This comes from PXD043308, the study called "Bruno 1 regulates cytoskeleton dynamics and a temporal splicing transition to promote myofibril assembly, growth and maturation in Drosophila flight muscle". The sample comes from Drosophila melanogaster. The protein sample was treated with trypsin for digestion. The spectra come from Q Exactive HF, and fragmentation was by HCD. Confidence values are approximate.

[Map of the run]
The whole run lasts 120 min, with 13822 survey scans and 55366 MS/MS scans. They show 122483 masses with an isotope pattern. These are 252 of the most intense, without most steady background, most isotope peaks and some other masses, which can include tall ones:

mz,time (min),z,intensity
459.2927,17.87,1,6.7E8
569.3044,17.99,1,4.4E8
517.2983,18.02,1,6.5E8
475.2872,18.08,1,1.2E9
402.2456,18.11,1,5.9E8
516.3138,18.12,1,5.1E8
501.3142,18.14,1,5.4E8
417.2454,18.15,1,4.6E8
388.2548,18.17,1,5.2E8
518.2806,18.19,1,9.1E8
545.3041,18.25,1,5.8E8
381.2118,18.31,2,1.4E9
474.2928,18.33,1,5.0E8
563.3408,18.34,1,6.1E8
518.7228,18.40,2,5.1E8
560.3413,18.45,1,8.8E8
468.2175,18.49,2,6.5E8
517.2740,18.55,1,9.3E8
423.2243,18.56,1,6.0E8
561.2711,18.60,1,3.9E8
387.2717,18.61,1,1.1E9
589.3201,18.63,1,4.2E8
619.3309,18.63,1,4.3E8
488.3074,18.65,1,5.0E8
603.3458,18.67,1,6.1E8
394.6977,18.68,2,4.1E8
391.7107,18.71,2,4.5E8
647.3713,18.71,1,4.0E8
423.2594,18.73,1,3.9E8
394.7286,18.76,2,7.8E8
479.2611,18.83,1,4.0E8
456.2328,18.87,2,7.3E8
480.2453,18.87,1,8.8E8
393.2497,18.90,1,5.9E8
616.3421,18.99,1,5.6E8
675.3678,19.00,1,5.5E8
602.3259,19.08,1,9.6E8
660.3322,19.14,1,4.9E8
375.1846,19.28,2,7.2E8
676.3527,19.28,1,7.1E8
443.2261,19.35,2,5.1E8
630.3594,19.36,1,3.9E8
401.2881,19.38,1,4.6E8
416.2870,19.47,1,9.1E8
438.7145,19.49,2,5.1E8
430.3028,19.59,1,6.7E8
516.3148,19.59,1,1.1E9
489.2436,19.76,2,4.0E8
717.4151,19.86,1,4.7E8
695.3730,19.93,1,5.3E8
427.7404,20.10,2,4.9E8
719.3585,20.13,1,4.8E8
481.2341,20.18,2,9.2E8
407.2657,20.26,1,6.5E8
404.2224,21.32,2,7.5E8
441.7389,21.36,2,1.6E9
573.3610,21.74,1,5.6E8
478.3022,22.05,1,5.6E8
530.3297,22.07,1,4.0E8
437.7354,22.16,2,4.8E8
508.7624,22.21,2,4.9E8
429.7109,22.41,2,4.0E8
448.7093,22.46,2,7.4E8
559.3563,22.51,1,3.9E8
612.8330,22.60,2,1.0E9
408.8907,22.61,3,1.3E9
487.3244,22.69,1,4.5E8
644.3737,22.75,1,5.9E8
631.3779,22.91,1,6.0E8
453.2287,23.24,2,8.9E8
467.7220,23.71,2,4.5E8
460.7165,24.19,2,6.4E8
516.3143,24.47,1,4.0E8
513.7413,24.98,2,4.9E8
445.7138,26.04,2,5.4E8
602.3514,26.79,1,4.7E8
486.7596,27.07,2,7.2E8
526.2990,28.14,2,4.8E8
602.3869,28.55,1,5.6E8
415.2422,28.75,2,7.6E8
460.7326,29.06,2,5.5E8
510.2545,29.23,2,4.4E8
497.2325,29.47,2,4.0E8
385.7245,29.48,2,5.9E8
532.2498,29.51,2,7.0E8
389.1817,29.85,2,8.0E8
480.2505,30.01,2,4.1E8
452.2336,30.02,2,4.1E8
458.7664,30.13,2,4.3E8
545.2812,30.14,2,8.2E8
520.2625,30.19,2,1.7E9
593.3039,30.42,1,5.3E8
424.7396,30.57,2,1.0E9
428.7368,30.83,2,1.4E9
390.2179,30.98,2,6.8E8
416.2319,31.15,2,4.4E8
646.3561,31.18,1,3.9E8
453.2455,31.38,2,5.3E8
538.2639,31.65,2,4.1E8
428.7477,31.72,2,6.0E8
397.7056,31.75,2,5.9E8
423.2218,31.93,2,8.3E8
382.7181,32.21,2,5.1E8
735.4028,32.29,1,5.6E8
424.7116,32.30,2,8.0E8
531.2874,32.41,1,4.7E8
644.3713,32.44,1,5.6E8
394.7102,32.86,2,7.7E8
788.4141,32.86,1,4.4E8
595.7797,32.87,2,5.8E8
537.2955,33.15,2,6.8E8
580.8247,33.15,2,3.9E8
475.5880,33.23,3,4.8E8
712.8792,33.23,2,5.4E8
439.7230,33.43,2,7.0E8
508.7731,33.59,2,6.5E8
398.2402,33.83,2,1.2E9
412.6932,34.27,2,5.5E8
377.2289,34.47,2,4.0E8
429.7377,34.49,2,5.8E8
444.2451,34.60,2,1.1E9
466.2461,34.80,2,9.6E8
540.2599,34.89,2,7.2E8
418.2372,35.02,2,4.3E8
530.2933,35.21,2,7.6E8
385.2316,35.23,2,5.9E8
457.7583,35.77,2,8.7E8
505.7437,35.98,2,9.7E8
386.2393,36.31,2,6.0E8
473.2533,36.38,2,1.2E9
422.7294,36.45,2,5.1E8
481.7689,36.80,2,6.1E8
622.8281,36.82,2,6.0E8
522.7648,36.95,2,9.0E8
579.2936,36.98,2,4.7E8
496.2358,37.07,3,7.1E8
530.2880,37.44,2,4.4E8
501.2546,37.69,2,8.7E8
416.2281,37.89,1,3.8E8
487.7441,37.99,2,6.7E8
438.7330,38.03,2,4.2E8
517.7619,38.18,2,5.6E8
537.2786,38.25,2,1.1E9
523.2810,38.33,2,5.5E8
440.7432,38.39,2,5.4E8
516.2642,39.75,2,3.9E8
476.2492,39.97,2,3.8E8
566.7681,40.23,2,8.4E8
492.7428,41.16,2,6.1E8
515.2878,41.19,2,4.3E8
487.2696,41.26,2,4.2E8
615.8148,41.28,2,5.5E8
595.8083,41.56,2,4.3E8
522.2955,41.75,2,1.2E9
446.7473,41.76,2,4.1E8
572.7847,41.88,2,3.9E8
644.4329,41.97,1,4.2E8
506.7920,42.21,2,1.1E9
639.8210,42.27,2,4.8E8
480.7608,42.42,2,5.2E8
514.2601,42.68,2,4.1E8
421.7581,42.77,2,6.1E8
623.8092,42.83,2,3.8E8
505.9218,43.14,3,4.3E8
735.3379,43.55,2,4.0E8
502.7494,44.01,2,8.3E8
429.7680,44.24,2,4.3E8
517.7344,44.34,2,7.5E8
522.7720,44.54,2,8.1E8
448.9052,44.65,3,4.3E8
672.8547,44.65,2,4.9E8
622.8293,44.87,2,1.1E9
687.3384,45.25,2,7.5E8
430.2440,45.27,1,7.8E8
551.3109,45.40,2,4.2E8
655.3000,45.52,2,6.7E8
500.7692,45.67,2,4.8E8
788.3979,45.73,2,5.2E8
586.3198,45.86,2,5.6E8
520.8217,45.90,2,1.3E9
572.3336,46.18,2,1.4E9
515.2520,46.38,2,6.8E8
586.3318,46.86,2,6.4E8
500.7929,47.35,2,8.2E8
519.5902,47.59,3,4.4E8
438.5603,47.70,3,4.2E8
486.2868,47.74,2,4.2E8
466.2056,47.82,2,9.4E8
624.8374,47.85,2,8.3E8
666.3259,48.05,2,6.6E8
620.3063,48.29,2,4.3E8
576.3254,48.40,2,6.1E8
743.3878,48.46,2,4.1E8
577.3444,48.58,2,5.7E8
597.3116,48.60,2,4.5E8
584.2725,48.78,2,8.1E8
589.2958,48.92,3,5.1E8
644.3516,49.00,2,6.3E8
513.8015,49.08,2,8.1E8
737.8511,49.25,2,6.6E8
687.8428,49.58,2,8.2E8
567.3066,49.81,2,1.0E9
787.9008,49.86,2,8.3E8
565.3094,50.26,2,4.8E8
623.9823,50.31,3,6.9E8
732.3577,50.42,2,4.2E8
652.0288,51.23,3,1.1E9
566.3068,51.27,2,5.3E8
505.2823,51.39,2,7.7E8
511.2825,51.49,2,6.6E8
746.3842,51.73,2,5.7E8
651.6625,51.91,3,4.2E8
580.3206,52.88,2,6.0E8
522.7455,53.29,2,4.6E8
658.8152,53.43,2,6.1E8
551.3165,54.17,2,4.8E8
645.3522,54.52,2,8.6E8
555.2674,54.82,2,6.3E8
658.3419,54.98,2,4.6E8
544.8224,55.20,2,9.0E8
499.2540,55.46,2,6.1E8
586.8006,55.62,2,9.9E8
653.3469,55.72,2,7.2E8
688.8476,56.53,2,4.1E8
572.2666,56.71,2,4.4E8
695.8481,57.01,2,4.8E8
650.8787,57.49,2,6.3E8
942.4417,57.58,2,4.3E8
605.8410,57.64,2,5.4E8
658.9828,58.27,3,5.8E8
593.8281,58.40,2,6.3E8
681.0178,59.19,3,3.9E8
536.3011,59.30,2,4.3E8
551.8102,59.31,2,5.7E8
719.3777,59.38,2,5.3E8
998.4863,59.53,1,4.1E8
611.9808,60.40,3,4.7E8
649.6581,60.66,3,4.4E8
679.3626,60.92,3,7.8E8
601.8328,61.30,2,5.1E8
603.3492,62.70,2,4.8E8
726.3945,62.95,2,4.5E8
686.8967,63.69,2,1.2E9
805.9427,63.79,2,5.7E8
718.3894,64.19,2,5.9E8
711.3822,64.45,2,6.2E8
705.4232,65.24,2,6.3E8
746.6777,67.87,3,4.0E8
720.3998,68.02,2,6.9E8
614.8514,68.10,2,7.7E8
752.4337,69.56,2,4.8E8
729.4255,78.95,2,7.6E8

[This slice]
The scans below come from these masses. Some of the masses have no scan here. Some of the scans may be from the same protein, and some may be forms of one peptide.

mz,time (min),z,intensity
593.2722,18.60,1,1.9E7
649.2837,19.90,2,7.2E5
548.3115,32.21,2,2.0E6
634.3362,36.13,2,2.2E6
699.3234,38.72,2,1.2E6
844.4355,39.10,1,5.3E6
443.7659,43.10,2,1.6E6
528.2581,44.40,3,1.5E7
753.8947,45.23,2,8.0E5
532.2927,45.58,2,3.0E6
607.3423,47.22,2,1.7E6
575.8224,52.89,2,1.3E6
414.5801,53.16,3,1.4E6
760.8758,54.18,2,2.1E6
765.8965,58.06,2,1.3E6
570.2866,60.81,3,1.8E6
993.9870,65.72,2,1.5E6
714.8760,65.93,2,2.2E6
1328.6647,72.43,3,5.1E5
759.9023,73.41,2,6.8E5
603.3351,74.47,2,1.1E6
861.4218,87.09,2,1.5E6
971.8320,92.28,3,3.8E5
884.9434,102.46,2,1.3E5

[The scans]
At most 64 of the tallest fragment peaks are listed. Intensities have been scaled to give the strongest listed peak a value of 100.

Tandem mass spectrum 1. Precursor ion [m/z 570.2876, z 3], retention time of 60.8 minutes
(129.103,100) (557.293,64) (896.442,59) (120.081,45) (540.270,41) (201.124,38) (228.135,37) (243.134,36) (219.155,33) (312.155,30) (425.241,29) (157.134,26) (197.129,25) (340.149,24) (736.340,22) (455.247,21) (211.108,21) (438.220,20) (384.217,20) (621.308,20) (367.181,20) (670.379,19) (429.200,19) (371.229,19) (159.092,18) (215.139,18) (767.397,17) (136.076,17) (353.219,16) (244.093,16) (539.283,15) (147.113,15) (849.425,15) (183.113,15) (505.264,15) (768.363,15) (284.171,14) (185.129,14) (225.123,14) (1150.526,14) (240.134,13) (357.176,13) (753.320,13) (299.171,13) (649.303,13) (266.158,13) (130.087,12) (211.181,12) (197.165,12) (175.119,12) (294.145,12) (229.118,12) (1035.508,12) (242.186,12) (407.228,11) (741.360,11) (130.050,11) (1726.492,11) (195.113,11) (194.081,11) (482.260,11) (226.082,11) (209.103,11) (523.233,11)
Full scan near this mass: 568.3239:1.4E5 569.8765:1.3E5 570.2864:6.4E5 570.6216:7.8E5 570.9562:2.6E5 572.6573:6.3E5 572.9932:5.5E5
Best hit: VQALFDWLDHAEHK (confidence 0.99)
Protein: Short stop, isoform H (shot, A1Z9J3)
Annotation:
129.103,y1-H2O
120.081,imm. F
228.135,b2
736.340,y6
211.108,b2-NH3
621.308,y5
159.092,imm. W
147.113,y1
849.425,y7
284.171,y2
1150.526,y9
299.171,b3
649.303,y10²⁺
130.087,y1-NH3
1035.508,y8
741.360,y12²⁺

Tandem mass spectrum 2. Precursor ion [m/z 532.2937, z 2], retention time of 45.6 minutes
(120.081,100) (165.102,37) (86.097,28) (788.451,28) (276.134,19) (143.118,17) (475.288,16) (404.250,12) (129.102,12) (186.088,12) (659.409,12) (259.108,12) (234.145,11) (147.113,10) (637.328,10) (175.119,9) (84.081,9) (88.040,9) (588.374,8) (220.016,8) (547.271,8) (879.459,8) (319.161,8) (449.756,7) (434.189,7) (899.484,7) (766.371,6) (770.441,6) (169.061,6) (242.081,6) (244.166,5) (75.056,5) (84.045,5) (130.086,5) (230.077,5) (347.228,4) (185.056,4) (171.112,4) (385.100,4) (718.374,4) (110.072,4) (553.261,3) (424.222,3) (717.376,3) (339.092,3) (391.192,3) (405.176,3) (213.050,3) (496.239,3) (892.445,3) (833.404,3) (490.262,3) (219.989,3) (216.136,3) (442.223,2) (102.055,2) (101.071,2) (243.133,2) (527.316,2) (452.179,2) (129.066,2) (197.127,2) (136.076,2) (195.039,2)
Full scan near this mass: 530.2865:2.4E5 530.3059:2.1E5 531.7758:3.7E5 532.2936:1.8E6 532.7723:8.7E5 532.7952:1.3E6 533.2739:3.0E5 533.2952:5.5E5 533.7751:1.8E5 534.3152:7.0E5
Best hit: FQEALAGLSK (confidence 0.99)
Protein: Short stop, isoform H (shot, A1Z9J3)
Annotation:
120.081,imm. F
86.097,imm. L/I
788.451,y8
276.134,b2
143.118,internal GL-CO
475.288,y5
404.250,y4
129.102,y1-H2O
659.409,y7
259.108,b2-NH3
234.145,y2
147.113,y1
84.081,imm. K-NH3
588.374,y6
449.756,y9-H2O²⁺
899.484,y9-NH3
770.441,y8-H2O
84.045,imm. E-H2O
130.086,y1-NH3
347.228,y3
171.112,internal GL
405.176,b3
216.136,y2-H2O
102.055,imm. E
101.071,imm. Q
129.066,internal AG

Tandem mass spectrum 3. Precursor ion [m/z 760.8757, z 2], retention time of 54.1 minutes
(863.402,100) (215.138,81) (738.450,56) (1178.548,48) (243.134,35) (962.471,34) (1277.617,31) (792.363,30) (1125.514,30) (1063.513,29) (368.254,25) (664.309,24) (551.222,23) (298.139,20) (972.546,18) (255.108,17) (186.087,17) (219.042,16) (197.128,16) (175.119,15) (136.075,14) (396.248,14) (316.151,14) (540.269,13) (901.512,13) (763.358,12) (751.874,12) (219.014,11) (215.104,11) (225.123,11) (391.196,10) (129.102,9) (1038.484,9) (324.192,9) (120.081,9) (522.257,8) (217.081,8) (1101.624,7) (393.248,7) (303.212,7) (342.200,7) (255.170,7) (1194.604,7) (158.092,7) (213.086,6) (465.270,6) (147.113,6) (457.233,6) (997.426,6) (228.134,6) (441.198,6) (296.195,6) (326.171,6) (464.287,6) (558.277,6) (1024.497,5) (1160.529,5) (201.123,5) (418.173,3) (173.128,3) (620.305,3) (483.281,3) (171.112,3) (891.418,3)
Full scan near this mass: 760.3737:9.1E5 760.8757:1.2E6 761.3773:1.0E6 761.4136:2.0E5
Best hit: EIVDTVAQLC[Carbamidomethyl]SER picked at isotope +1 (confidence 0.99)
Protein: Short stop, isoform H (shot, A1Z9J3)
Annotation:
863.402,y7
215.138,a2
1178.548,y10
243.134,b2
962.471,y8
1277.617,y11
792.363,y6
1063.513,y9
664.309,y5
551.222,y4
298.139,internal VDT-H2O
175.119,y1
316.151,internal VDT
540.269,b5-H2O
215.104,internal VD
225.123,b2-H2O
391.196,y3
324.192,b3-H2O
217.081,internal DT
342.200,b3
158.092,y1-NH3
457.233,b4
558.277,b5
1160.529,y10-H2O
201.123,internal TV
173.128,internal TV-CO
171.112,internal VA

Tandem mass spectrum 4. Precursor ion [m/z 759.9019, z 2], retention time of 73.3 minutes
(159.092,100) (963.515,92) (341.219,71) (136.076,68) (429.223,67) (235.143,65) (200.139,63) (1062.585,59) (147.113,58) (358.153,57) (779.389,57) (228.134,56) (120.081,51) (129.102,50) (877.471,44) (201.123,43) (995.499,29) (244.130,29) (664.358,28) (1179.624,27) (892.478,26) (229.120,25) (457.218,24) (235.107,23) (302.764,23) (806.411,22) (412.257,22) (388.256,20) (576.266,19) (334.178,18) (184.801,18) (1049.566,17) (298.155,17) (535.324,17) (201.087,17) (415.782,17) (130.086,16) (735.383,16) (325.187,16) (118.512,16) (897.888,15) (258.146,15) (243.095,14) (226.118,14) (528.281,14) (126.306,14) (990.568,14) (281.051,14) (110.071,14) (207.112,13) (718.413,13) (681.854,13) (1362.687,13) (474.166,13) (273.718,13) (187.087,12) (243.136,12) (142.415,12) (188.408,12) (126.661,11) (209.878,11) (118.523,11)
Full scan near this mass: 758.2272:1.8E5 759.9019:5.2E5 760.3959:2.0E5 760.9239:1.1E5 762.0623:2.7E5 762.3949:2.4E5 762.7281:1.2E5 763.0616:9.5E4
Best hit: VGGGWVALDEFLQK (confidence 0.99)
Protein: Short stop, isoform H (shot, A1Z9J3)
Annotation:
159.092,imm. W
963.515,y8
429.223,a5
1062.585,y9
147.113,y1
358.153,internal GGGW
779.389,y6
120.081,imm. F
129.102,a2
664.358,y5
892.478,y7
457.218,b5
388.256,y3
535.324,y4
130.086,y1-NH3
258.146,y2-NH3
681.854,y12²⁺
1362.687,y12
Further peaks fit a co-eluting peptide: NLLAIAATTEVEFK [z=2] - b2 228.134, b3 341.219, b4 412.257, y9 995.499, y11 1179.624

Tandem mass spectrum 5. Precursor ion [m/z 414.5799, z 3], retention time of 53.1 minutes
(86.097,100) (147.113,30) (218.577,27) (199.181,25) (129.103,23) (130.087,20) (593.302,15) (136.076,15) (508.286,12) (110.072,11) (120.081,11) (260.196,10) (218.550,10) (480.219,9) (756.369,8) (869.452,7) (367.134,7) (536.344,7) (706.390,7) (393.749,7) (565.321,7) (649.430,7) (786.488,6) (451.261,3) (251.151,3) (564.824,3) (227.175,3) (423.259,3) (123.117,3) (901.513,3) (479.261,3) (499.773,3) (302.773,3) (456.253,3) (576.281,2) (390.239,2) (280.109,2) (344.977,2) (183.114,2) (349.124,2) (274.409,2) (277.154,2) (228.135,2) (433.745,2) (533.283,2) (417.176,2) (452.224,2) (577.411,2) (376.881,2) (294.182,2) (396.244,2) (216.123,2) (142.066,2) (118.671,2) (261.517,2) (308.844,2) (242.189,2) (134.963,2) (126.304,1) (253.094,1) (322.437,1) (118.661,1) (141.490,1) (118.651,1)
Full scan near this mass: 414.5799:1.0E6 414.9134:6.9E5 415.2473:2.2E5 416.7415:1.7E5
Best hit: LLNDHLLYLK (confidence 0.99)
Protein: Short stop, isoform H (shot, A1Z9J3)
Annotation:
86.097,imm. L/I
147.113,y1
199.181,a2
129.103,y1-H2O
130.087,y1-NH3
593.302,b5
136.076,imm. Y
508.286,y8²⁺
110.072,imm. H
260.196,y2
480.219,internal LNDH
367.134,internal NDH
536.344,y4
706.390,b6
393.749,y6²⁺
649.430,y5
786.488,y6
451.261,y7²⁺
251.151,internal HL
564.824,y9²⁺
227.175,b2
423.259,y3
901.513,y7
479.261,internal DHLL
499.773,y8-NH3²⁺
576.281,b5-NH3
390.239,internal LLY
277.154,internal LY
228.135,internal LN
242.189,y2-H2O
253.094,internal DH

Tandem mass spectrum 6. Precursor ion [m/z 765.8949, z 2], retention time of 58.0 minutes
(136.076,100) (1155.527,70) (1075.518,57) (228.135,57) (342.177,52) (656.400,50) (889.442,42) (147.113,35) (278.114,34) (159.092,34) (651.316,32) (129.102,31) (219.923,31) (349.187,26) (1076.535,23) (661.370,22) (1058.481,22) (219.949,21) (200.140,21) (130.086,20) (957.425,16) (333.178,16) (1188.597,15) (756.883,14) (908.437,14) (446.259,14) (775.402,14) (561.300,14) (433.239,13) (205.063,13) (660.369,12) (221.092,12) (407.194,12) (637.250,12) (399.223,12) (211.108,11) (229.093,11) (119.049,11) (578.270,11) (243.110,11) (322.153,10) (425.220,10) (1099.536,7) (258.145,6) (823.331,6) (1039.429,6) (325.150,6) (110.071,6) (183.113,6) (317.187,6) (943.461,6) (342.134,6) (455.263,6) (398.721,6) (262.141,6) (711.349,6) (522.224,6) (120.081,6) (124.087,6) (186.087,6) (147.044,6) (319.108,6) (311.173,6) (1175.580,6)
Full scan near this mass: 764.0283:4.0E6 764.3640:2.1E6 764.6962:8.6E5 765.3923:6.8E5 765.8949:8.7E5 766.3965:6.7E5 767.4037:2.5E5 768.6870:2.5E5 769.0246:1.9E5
Best hit: LNNLWNDVQNATK picked at isotope +1 (confidence 0.99)
Protein: Short stop, isoform H (shot, A1Z9J3)
Annotation:
1075.518,y9
228.135,b2
342.177,b3
889.442,y8
147.113,y1
159.092,imm. W
129.102,y1-H2O
661.370,y6 M+1
1058.481,y9-NH3
200.140,a2
130.086,y1-NH3
1188.597,y10
756.883,parent-NH3²⁺
775.402,y7
561.300,y5
433.239,y4
660.369,y6
211.108,b2-NH3
325.150,b3-NH3
455.263,b4

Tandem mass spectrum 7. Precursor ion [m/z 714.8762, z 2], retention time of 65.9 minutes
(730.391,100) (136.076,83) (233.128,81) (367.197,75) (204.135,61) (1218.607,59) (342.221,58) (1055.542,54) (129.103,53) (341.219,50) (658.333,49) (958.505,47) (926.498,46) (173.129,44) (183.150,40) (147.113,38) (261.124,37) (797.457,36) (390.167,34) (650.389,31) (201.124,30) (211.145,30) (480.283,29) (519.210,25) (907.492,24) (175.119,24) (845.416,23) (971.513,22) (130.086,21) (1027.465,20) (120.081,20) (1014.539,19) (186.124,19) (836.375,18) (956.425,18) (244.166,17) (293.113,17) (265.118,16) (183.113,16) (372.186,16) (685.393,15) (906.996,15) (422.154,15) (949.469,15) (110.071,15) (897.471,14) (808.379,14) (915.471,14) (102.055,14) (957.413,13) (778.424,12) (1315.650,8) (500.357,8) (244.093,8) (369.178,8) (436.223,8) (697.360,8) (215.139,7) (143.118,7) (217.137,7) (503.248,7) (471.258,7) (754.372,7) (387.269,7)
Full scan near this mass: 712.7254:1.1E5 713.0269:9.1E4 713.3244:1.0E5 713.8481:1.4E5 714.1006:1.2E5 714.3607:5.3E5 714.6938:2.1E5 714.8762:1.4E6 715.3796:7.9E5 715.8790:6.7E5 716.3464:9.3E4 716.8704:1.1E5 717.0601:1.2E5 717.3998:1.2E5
Best hit: LPYEEFGLLYGK (confidence 0.99)
Protein: Scavenger receptor class B member 1 (emp, Q8IGY0)
Annotation:
136.076,imm. Y
233.128,internal PY-CO
367.197,y3
204.135,y2
1218.607,y10
1055.542,y9
129.103,y1-H2O
658.333,y11²⁺
926.498,y8
183.150,a2
147.113,y1
261.124,internal PY
797.457,y7
390.167,internal PYE
650.389,y6
211.145,b2
480.283,y4
519.210,internal PYEE
130.086,y1-NH3
120.081,imm. F
186.124,y2-H2O
293.113,internal YE
265.118,internal YE-CO
422.154,internal YEE
949.469,b8
102.055,imm. E
1315.650,y11
503.248,b4

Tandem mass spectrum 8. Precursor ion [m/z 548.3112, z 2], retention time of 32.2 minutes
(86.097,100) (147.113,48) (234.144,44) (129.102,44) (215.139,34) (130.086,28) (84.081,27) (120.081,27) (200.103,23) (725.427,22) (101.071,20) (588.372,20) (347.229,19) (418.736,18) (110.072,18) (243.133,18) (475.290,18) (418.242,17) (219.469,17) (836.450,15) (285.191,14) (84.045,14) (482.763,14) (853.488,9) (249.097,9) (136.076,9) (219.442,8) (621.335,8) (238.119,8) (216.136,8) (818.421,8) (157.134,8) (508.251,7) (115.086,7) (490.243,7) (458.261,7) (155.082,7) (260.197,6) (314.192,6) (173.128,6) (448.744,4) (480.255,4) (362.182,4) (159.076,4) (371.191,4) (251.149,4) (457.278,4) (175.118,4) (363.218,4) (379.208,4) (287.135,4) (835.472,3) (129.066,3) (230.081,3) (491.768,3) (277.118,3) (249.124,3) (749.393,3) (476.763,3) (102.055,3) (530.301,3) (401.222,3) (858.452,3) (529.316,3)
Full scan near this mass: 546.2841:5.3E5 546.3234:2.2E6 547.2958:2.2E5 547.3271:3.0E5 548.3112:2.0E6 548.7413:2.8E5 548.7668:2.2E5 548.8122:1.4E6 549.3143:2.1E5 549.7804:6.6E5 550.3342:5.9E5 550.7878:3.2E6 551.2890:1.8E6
Best hit: LEQHLQSLK (confidence 0.99)
Protein: Short stop, isoform H (shot, A1Z9J3)
Annotation:
86.097,imm. L/I
147.113,y1
129.102,y1-H2O
215.139,a2
130.086,y1-NH3
84.081,imm. K-NH3
725.427,y6
101.071,imm. Q
588.372,y5
347.229,y3
418.736,y7-NH3²⁺
110.072,imm. H
243.133,b2
475.290,y4
418.242,y7-H2O²⁺
84.045,imm. E-H2O
482.763,y8-H2O²⁺
853.488,y7
621.335,b5
818.421,b7-H2O
508.251,b4
490.243,b4-H2O
458.261,y4-NH3
260.197,y2
480.255,a4
371.191,b3
251.149,internal HL
457.278,y4-H2O
363.218,y6²⁺
379.208,internal QHL
835.472,y7-H2O
491.768,y8²⁺
749.393,b6
102.055,imm. E

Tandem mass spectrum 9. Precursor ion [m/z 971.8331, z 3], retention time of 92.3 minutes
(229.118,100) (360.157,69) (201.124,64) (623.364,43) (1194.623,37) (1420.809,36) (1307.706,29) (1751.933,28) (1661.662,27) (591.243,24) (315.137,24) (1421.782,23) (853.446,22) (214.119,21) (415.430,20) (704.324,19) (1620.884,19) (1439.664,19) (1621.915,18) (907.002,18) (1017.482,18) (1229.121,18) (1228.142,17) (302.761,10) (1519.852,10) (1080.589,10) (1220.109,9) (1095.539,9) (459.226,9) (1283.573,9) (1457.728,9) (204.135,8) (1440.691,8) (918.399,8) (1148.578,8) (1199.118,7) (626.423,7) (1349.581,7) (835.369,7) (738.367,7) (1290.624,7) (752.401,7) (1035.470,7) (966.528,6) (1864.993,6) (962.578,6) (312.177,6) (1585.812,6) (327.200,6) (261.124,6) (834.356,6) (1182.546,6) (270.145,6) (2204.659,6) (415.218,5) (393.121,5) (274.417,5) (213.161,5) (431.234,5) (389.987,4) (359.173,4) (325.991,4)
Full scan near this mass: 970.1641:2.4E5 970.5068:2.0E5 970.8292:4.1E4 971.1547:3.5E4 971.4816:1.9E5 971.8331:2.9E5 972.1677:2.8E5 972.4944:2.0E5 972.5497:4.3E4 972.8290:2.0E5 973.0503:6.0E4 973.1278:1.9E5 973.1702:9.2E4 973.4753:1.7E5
Best hit: DLMVPYSNEIMTVLINNLTEPTIHR (confidence 0.99)
Protein: Importin subunit beta (Fs(2)Ket, O18388)
Annotation:
229.118,b2
360.157,b3
201.124,a2
623.364,y5
1194.623,y10
1420.809,y12
1307.706,y11
1751.933,y15
591.243,internal PYSNE
853.446,y7
704.324,internal PYSNEI
1620.884,y14
1228.142,y21²⁺
1519.852,y13
1080.589,y9
459.226,b4
752.401,y6
966.528,y8
312.177,y2
261.124,internal PY
213.161,internal VL
431.234,a4

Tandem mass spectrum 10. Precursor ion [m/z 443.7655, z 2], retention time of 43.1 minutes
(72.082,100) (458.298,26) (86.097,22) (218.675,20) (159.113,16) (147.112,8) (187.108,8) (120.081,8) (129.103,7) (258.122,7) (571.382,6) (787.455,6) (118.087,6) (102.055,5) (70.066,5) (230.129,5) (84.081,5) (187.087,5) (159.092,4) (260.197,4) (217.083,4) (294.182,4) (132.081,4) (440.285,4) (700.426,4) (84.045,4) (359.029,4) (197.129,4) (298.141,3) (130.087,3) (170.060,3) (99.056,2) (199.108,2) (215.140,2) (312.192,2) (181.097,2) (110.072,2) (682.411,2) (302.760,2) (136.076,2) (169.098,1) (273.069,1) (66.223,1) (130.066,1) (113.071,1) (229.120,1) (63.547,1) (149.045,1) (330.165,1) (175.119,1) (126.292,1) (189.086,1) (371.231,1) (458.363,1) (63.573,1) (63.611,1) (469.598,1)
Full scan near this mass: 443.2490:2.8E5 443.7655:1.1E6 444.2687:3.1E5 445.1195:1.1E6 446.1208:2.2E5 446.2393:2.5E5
Best hit: VSELPTLK (confidence 0.99)
Protein: Trehalose 6-phosphate phosphatase (Tppl, Q9VM18)
Annotation:
72.082,imm. V
458.298,y4
86.097,imm. L/I
159.113,a2
147.112,y1
187.108,b2
129.103,y1-H2O
571.382,y5
787.455,y7
102.055,imm. E
70.066,imm. P
84.081,imm. K-NH3
260.197,y2
217.083,internal SE
294.182,internal LPT-H2O
440.285,y4-H2O
700.426,y6
84.045,imm. E-H2O
197.129,internal TL-H2O
298.141,b3-H2O
130.087,y1-NH3
199.108,internal PT
215.140,internal TL
312.192,internal LPT
181.097,internal PT-H2O
682.411,y6-H2O
169.098,b2-H2O
330.165,internal SEL
189.086,internal SE-CO

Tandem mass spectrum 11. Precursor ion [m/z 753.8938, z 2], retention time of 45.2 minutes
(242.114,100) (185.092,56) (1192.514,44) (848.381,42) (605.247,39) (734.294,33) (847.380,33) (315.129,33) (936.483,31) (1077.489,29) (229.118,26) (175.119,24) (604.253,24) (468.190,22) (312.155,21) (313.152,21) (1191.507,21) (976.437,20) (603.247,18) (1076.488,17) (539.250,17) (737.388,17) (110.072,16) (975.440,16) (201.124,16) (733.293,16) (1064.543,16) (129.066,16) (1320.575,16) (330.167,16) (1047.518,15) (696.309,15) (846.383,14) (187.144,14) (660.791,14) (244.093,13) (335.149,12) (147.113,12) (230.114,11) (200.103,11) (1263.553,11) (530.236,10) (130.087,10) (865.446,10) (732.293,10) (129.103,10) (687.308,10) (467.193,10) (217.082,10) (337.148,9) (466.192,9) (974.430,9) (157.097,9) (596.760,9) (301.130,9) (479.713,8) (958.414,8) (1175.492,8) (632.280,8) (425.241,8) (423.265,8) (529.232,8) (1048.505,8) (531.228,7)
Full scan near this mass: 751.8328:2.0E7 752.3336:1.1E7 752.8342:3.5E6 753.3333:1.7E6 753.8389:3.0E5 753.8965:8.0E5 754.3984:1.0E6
Best hit: VETIQAQGQEYIK (confidence 0.99)
Protein: Short stop, isoform H (shot, A1Z9J3)
Annotation:
936.483,y8
229.118,b2
312.155,b3-H2O
737.388,y6
201.124,a2
1064.543,y9
330.167,b3
1047.518,y9-NH3
147.113,y1
130.087,y1-NH3
865.446,y7
129.103,y1-H2O
425.241,b4-H2O
423.265,y3

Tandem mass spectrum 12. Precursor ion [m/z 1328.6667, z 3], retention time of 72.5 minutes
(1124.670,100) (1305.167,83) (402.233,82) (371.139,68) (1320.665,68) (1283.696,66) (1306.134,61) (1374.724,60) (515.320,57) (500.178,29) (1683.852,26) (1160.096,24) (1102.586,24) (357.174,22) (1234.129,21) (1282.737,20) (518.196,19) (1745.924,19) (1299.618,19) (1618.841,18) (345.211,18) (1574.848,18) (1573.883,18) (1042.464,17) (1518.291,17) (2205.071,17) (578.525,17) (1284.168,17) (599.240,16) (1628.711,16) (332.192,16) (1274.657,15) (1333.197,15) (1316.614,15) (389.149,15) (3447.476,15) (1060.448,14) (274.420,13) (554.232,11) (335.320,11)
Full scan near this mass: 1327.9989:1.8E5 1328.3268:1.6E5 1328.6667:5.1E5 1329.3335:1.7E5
Best hit: no peptide assigned

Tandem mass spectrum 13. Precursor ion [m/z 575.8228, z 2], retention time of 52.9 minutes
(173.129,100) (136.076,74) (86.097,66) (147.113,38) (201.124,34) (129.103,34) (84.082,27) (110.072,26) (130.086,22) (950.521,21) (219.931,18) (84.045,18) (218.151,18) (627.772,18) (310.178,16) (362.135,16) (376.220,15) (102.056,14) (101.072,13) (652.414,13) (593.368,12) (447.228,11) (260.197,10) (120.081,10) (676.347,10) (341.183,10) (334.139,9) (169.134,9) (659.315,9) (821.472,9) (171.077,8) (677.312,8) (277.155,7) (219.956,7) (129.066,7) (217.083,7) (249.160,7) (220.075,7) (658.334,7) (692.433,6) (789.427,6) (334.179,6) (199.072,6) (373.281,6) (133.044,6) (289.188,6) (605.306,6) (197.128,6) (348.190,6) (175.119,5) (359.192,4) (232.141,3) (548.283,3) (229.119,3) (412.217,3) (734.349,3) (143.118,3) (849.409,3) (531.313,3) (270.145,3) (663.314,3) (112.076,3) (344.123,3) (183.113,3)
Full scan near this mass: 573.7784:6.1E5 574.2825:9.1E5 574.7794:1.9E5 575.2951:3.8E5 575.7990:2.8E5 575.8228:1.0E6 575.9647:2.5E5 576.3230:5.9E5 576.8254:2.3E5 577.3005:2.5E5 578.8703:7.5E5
Best hit: TVEEVGYLLK (confidence 0.99)
Protein: Trehalose 6-phosphate phosphatase (Tppl, Q9VM18)
Annotation:
173.129,a2
136.076,imm. Y
86.097,imm. L/I
147.113,y1
201.124,b2
129.103,y1-H2O
84.082,imm. K-NH3
130.086,y1-NH3
950.521,y8
84.045,imm. E-H2O
102.056,imm. E
593.368,y5
260.197,y2
821.472,y7
277.155,internal YL
249.160,internal YL-CO
692.433,y6
334.179,internal GYL
373.281,y3
229.119,internal VE
183.113,b2-H2O

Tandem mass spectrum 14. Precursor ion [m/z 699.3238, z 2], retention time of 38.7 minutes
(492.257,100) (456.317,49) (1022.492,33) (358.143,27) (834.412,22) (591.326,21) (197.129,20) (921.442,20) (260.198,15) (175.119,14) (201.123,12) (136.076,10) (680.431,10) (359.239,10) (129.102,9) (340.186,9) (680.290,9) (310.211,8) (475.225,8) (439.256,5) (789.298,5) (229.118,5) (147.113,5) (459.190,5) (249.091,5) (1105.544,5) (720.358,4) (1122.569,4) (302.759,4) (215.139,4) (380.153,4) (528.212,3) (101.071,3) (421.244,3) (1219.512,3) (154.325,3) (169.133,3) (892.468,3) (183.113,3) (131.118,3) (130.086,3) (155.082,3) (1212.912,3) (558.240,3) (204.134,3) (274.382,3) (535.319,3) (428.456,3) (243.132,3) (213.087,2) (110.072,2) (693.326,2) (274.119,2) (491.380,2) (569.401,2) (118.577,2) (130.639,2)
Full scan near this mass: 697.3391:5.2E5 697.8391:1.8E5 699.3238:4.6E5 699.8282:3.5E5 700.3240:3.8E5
Best hit: EVM[Oxidation]TSNEVPGYR (confidence 0.99)
Protein: Scavenger receptor class B member 1 (emp, Q8IGY0)
Annotation:
492.257,y4
1022.492,y9
358.143,b3-H2O
834.412,y7
591.326,y5
197.129,internal VP
921.442,y8
175.119,y1
201.123,a2
136.076,imm. Y
475.225,y4-NH3
229.118,b2
459.190,b4-H2O
249.091,internal M[Oxidation]T
169.133,internal VP-CO
155.082,internal PG

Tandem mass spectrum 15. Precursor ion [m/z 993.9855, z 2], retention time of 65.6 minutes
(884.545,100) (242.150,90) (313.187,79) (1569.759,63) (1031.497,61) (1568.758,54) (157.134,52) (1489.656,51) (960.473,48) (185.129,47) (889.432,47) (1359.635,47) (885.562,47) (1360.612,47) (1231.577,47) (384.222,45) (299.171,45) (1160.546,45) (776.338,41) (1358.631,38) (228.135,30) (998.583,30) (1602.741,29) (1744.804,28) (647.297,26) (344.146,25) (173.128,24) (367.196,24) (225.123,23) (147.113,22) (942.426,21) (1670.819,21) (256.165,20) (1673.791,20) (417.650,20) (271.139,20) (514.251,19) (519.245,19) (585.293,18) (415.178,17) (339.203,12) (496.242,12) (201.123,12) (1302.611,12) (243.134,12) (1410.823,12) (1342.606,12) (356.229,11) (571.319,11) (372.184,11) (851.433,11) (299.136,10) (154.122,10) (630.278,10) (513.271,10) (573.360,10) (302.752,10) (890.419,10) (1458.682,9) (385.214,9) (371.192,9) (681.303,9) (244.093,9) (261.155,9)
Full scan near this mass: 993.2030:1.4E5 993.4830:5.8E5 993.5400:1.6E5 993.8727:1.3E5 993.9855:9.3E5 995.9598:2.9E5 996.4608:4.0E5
Best hit: AIVDEVGPYVYSETWEK picked at isotope +2 (confidence 0.50)
Protein: Scavenger receptor class B member 1 (emp, Q8IGY0), if the peptide is right
Annotation:
1569.759,y13-H2O M+1
1568.758,y13-H2O
157.134,a2
185.129,b2
1359.635,y11 M+1
1358.631,y11
147.113,y1
942.426,y7

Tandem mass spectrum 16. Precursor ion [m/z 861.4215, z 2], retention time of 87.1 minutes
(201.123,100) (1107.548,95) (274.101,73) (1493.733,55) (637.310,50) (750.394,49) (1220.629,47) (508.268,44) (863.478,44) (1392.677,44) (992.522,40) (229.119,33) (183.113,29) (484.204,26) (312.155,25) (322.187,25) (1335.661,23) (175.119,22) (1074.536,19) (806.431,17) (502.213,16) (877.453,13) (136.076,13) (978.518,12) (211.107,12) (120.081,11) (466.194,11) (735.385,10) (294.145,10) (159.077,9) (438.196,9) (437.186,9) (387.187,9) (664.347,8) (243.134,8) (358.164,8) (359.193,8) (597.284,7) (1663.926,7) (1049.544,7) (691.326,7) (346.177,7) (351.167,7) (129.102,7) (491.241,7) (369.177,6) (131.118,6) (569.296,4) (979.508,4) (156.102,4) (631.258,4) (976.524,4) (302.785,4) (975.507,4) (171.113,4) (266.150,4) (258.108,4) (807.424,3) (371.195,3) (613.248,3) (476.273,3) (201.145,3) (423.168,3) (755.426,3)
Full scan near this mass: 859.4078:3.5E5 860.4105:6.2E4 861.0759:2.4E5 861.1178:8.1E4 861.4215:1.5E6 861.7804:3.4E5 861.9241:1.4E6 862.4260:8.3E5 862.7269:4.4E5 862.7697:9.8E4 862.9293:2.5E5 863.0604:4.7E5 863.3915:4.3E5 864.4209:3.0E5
Best hit: EVTGDIDELLEWFR (confidence 0.99)
Protein: Short stop, isoform H (shot, A1Z9J3)
Annotation:
201.123,a2
1107.548,y8
274.101,internal TGD
1493.733,y12
637.310,y4
750.394,y5
1220.629,y9
508.268,y3
863.478,y6
1392.677,y11
992.522,y7
229.119,b2
484.204,b5-H2O
312.155,b3-H2O
322.187,y2
1335.661,y10
175.119,y1
502.213,b5
211.107,b2-H2O
120.081,imm. F
159.077,internal TG
387.187,b4
243.134,internal EL
358.164,internal IDE
359.193,a4
597.284,b6-H2O
491.241,y3-NH3
369.177,b4-H2O

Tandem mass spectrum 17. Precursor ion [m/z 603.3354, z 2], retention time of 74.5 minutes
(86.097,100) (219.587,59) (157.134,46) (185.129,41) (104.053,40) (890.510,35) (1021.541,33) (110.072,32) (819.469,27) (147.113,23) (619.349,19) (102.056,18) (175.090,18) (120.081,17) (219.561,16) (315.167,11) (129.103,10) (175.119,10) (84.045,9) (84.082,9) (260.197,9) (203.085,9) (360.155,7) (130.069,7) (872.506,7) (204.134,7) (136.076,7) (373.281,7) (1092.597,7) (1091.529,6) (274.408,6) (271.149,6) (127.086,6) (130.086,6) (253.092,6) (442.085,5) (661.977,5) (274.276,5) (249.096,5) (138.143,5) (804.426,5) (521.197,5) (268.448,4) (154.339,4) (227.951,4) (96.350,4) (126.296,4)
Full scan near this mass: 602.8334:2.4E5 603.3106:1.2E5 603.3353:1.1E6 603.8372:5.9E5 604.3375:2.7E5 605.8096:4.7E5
Best hit: LAMASIMDILK (confidence 0.99)
Protein: Scavenger receptor class B member 1 (emp, Q8IGY0)
Annotation:
86.097,imm. L/I
157.134,a2
185.129,b2
104.053,imm. M
890.510,y8
1021.541,y9
819.469,y7
147.113,y1
619.349,y5
175.090,internal AM-CO
129.103,y1-H2O
84.082,imm. K-NH3
260.197,y2
203.085,internal AM
373.281,y3
130.086,y1-NH3

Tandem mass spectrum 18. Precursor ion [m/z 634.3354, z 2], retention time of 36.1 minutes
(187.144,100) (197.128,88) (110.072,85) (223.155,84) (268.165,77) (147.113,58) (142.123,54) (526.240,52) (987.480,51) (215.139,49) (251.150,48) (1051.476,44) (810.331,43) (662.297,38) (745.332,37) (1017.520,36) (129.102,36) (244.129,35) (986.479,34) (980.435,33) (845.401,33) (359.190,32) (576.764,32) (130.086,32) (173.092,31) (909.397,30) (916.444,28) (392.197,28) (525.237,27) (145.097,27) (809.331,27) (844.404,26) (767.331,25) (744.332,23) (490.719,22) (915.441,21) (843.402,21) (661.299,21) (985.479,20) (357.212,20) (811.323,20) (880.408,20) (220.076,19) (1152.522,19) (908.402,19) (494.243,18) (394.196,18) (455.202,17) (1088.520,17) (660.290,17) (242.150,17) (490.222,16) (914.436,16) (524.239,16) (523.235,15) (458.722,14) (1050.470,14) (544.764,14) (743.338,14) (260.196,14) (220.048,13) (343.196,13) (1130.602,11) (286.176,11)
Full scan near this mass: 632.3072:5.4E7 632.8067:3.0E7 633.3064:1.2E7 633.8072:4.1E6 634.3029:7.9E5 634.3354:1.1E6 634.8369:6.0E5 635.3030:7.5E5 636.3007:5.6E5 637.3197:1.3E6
Best hit: HISNDEAIQLK (confidence 0.99)
Protein: Short stop, isoform H (shot, A1Z9J3)
Annotation:
110.072,imm. H
223.155,a2
147.113,y1
251.150,b2
1017.520,y9
129.102,y1-H2O
130.086,y1-NH3
767.331,b7
880.408,b8
260.196,y2
1130.602,y10

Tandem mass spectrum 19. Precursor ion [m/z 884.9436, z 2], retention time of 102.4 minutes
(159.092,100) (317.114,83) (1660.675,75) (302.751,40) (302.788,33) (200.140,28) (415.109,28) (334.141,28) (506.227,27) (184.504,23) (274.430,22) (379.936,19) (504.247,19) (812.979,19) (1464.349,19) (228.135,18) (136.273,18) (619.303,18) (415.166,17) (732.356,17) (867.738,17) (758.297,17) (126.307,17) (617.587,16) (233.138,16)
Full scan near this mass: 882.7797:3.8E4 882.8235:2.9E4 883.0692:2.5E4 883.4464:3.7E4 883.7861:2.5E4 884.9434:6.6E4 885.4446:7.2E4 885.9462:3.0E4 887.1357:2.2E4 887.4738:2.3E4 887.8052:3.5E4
Best hit: NLYDIIFQDISLWE (confidence 0.90)
Protein: IP16861p (l(2)01289, A2RVF1)
Annotation:
159.092,imm. W
200.140,a2
334.141,y2
506.227,b4
504.247,internal IFQD
228.135,b2
619.303,b5

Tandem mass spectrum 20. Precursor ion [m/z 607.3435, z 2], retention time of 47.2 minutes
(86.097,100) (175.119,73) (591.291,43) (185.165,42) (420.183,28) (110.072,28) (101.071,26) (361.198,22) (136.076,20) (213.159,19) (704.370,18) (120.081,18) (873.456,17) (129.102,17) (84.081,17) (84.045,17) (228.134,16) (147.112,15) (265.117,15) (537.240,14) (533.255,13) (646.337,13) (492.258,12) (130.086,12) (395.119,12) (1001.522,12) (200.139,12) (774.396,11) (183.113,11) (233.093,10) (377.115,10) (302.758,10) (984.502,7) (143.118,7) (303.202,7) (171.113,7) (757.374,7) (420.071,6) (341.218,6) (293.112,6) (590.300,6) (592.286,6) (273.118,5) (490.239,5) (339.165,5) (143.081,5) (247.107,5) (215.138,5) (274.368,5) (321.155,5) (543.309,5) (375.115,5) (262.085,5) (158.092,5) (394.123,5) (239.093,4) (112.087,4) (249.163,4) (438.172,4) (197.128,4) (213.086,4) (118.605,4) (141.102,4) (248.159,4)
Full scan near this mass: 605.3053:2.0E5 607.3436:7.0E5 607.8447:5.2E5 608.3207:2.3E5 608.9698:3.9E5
Best hit: IVQVQIDDVGK (confidence 0.99)
Protein: Short stop, isoform H (shot, A1Z9J3)
Annotation:
86.097,imm. L/I
185.165,a2
101.071,imm. Q
213.159,b2
129.102,y1-H2O
84.081,imm. K-NH3
84.045,imm. Q-NH3
147.112,y1
533.255,y5
646.337,y6
492.258,y9-H2O²⁺
130.086,y1-NH3
1001.522,y9
774.396,y7
984.502,y9-NH3
303.202,y3
757.374,y7-NH3
341.218,b3

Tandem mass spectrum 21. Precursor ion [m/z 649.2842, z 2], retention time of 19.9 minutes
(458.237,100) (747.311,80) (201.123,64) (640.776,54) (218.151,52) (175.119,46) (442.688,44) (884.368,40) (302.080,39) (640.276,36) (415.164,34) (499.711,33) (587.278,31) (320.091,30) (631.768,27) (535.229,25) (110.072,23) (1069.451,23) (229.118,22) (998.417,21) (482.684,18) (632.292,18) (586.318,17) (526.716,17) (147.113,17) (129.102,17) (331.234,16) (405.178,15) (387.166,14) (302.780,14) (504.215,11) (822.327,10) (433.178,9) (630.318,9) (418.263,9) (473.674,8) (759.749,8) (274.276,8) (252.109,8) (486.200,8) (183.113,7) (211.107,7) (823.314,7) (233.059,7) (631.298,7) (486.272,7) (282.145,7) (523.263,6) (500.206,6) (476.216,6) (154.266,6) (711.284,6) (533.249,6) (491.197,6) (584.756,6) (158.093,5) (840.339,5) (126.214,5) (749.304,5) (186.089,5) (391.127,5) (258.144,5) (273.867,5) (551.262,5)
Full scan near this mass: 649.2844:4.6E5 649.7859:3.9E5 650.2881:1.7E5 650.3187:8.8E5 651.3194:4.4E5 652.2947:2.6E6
Best hit: EVANHC[Carbamidomethyl]EPGER (confidence 0.99)
Protein: Short stop, isoform H (shot, A1Z9J3)
Annotation:
458.237,y4
747.311,y6
201.123,a2
640.776,parent-NH3²⁺
175.119,y1
442.688,y7²⁺
884.368,y7
640.276,parent-H2O²⁺
499.711,y8²⁺
587.278,y5
535.229,y9²⁺
110.072,imm. H
1069.451,y9
229.118,b2
998.417,y8
526.716,y9-NH3²⁺
822.327,b7-H2O
252.109,internal NH
211.107,b2-H2O
823.314,b7-NH3
282.145,b3-H2O
523.263,a5
711.284,b6
533.249,b5-H2O
491.197,y8-NH3²⁺
584.756,y10²⁺
158.093,y1-NH3
840.339,b7
186.089,internal AN
551.262,b5

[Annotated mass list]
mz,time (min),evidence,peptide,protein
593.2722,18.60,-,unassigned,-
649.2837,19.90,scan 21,EVANHC[Carbamidomethyl]EPGER,shot
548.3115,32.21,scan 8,LEQHLQSLK,shot
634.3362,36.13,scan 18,HISNDEAIQLK,shot
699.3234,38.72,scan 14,EVM[Oxidation]TSNEVPGYR,emp
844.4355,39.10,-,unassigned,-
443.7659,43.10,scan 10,VSELPTLK,Tppl
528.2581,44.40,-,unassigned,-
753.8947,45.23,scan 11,VETIQAQGQEYIK,shot
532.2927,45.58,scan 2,FQEALAGLSK,shot
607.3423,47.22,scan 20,IVQVQIDDVGK,shot
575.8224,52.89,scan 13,TVEEVGYLLK,Tppl
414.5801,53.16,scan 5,LLNDHLLYLK,shot
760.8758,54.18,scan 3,EIVDTVAQLC[Carbamidomethyl]SER picked at isotope +1,shot
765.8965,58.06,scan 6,LNNLWNDVQNATK picked at isotope +1,shot
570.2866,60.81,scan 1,VQALFDWLDHAEHK,shot
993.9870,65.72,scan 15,AIVDEVGPYVYSETWEK picked at isotope +2 (uncertain),"emp, if the peptide is right"
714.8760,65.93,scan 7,LPYEEFGLLYGK,emp
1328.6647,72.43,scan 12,unassigned,-
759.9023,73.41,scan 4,VGGGWVALDEFLQK,shot
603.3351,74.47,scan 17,LAMASIMDILK,emp
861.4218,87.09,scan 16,EVTGDIDELLEWFR,shot
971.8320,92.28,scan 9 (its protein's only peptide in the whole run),DLMVPYSNEIMTVLINNLTEPTIHR,Fs(2)Ket (rests on one peptide)
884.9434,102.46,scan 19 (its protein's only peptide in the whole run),NLYDIIFQDISLWE,IP16861p (A2RVF1) (rests on one peptide)

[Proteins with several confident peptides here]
- Scans 1, 2, 3, 4, 5, 6, 8, 11, 16, 18, 20 and 21: 12 peptides of Short stop, isoform H (shot, A1Z9J3). These scans cover residues 6367-6377, 6557-6566, 6618-6628, 6840-6850, 6982-6995, 7067-7079, 7286-7298, 7694-7706, 8084-8097, 8179-8187, 8339-8348 and 8501-8514 of its 8805 residues.
- Scans 7, 14 and 17: 3 peptides of Scavenger receptor class B member 1 (emp, Q8IGY0). These scans cover residues 248-258, 292-303 and 382-393 of its 601 residues. Scan 15 may belong here too.
- Scans 10 and 13: 2 peptides of Trehalose 6-phosphate phosphatase (Tppl, Q9VM18). These scans cover residues 239-246 and 255-264 of its 276 residues.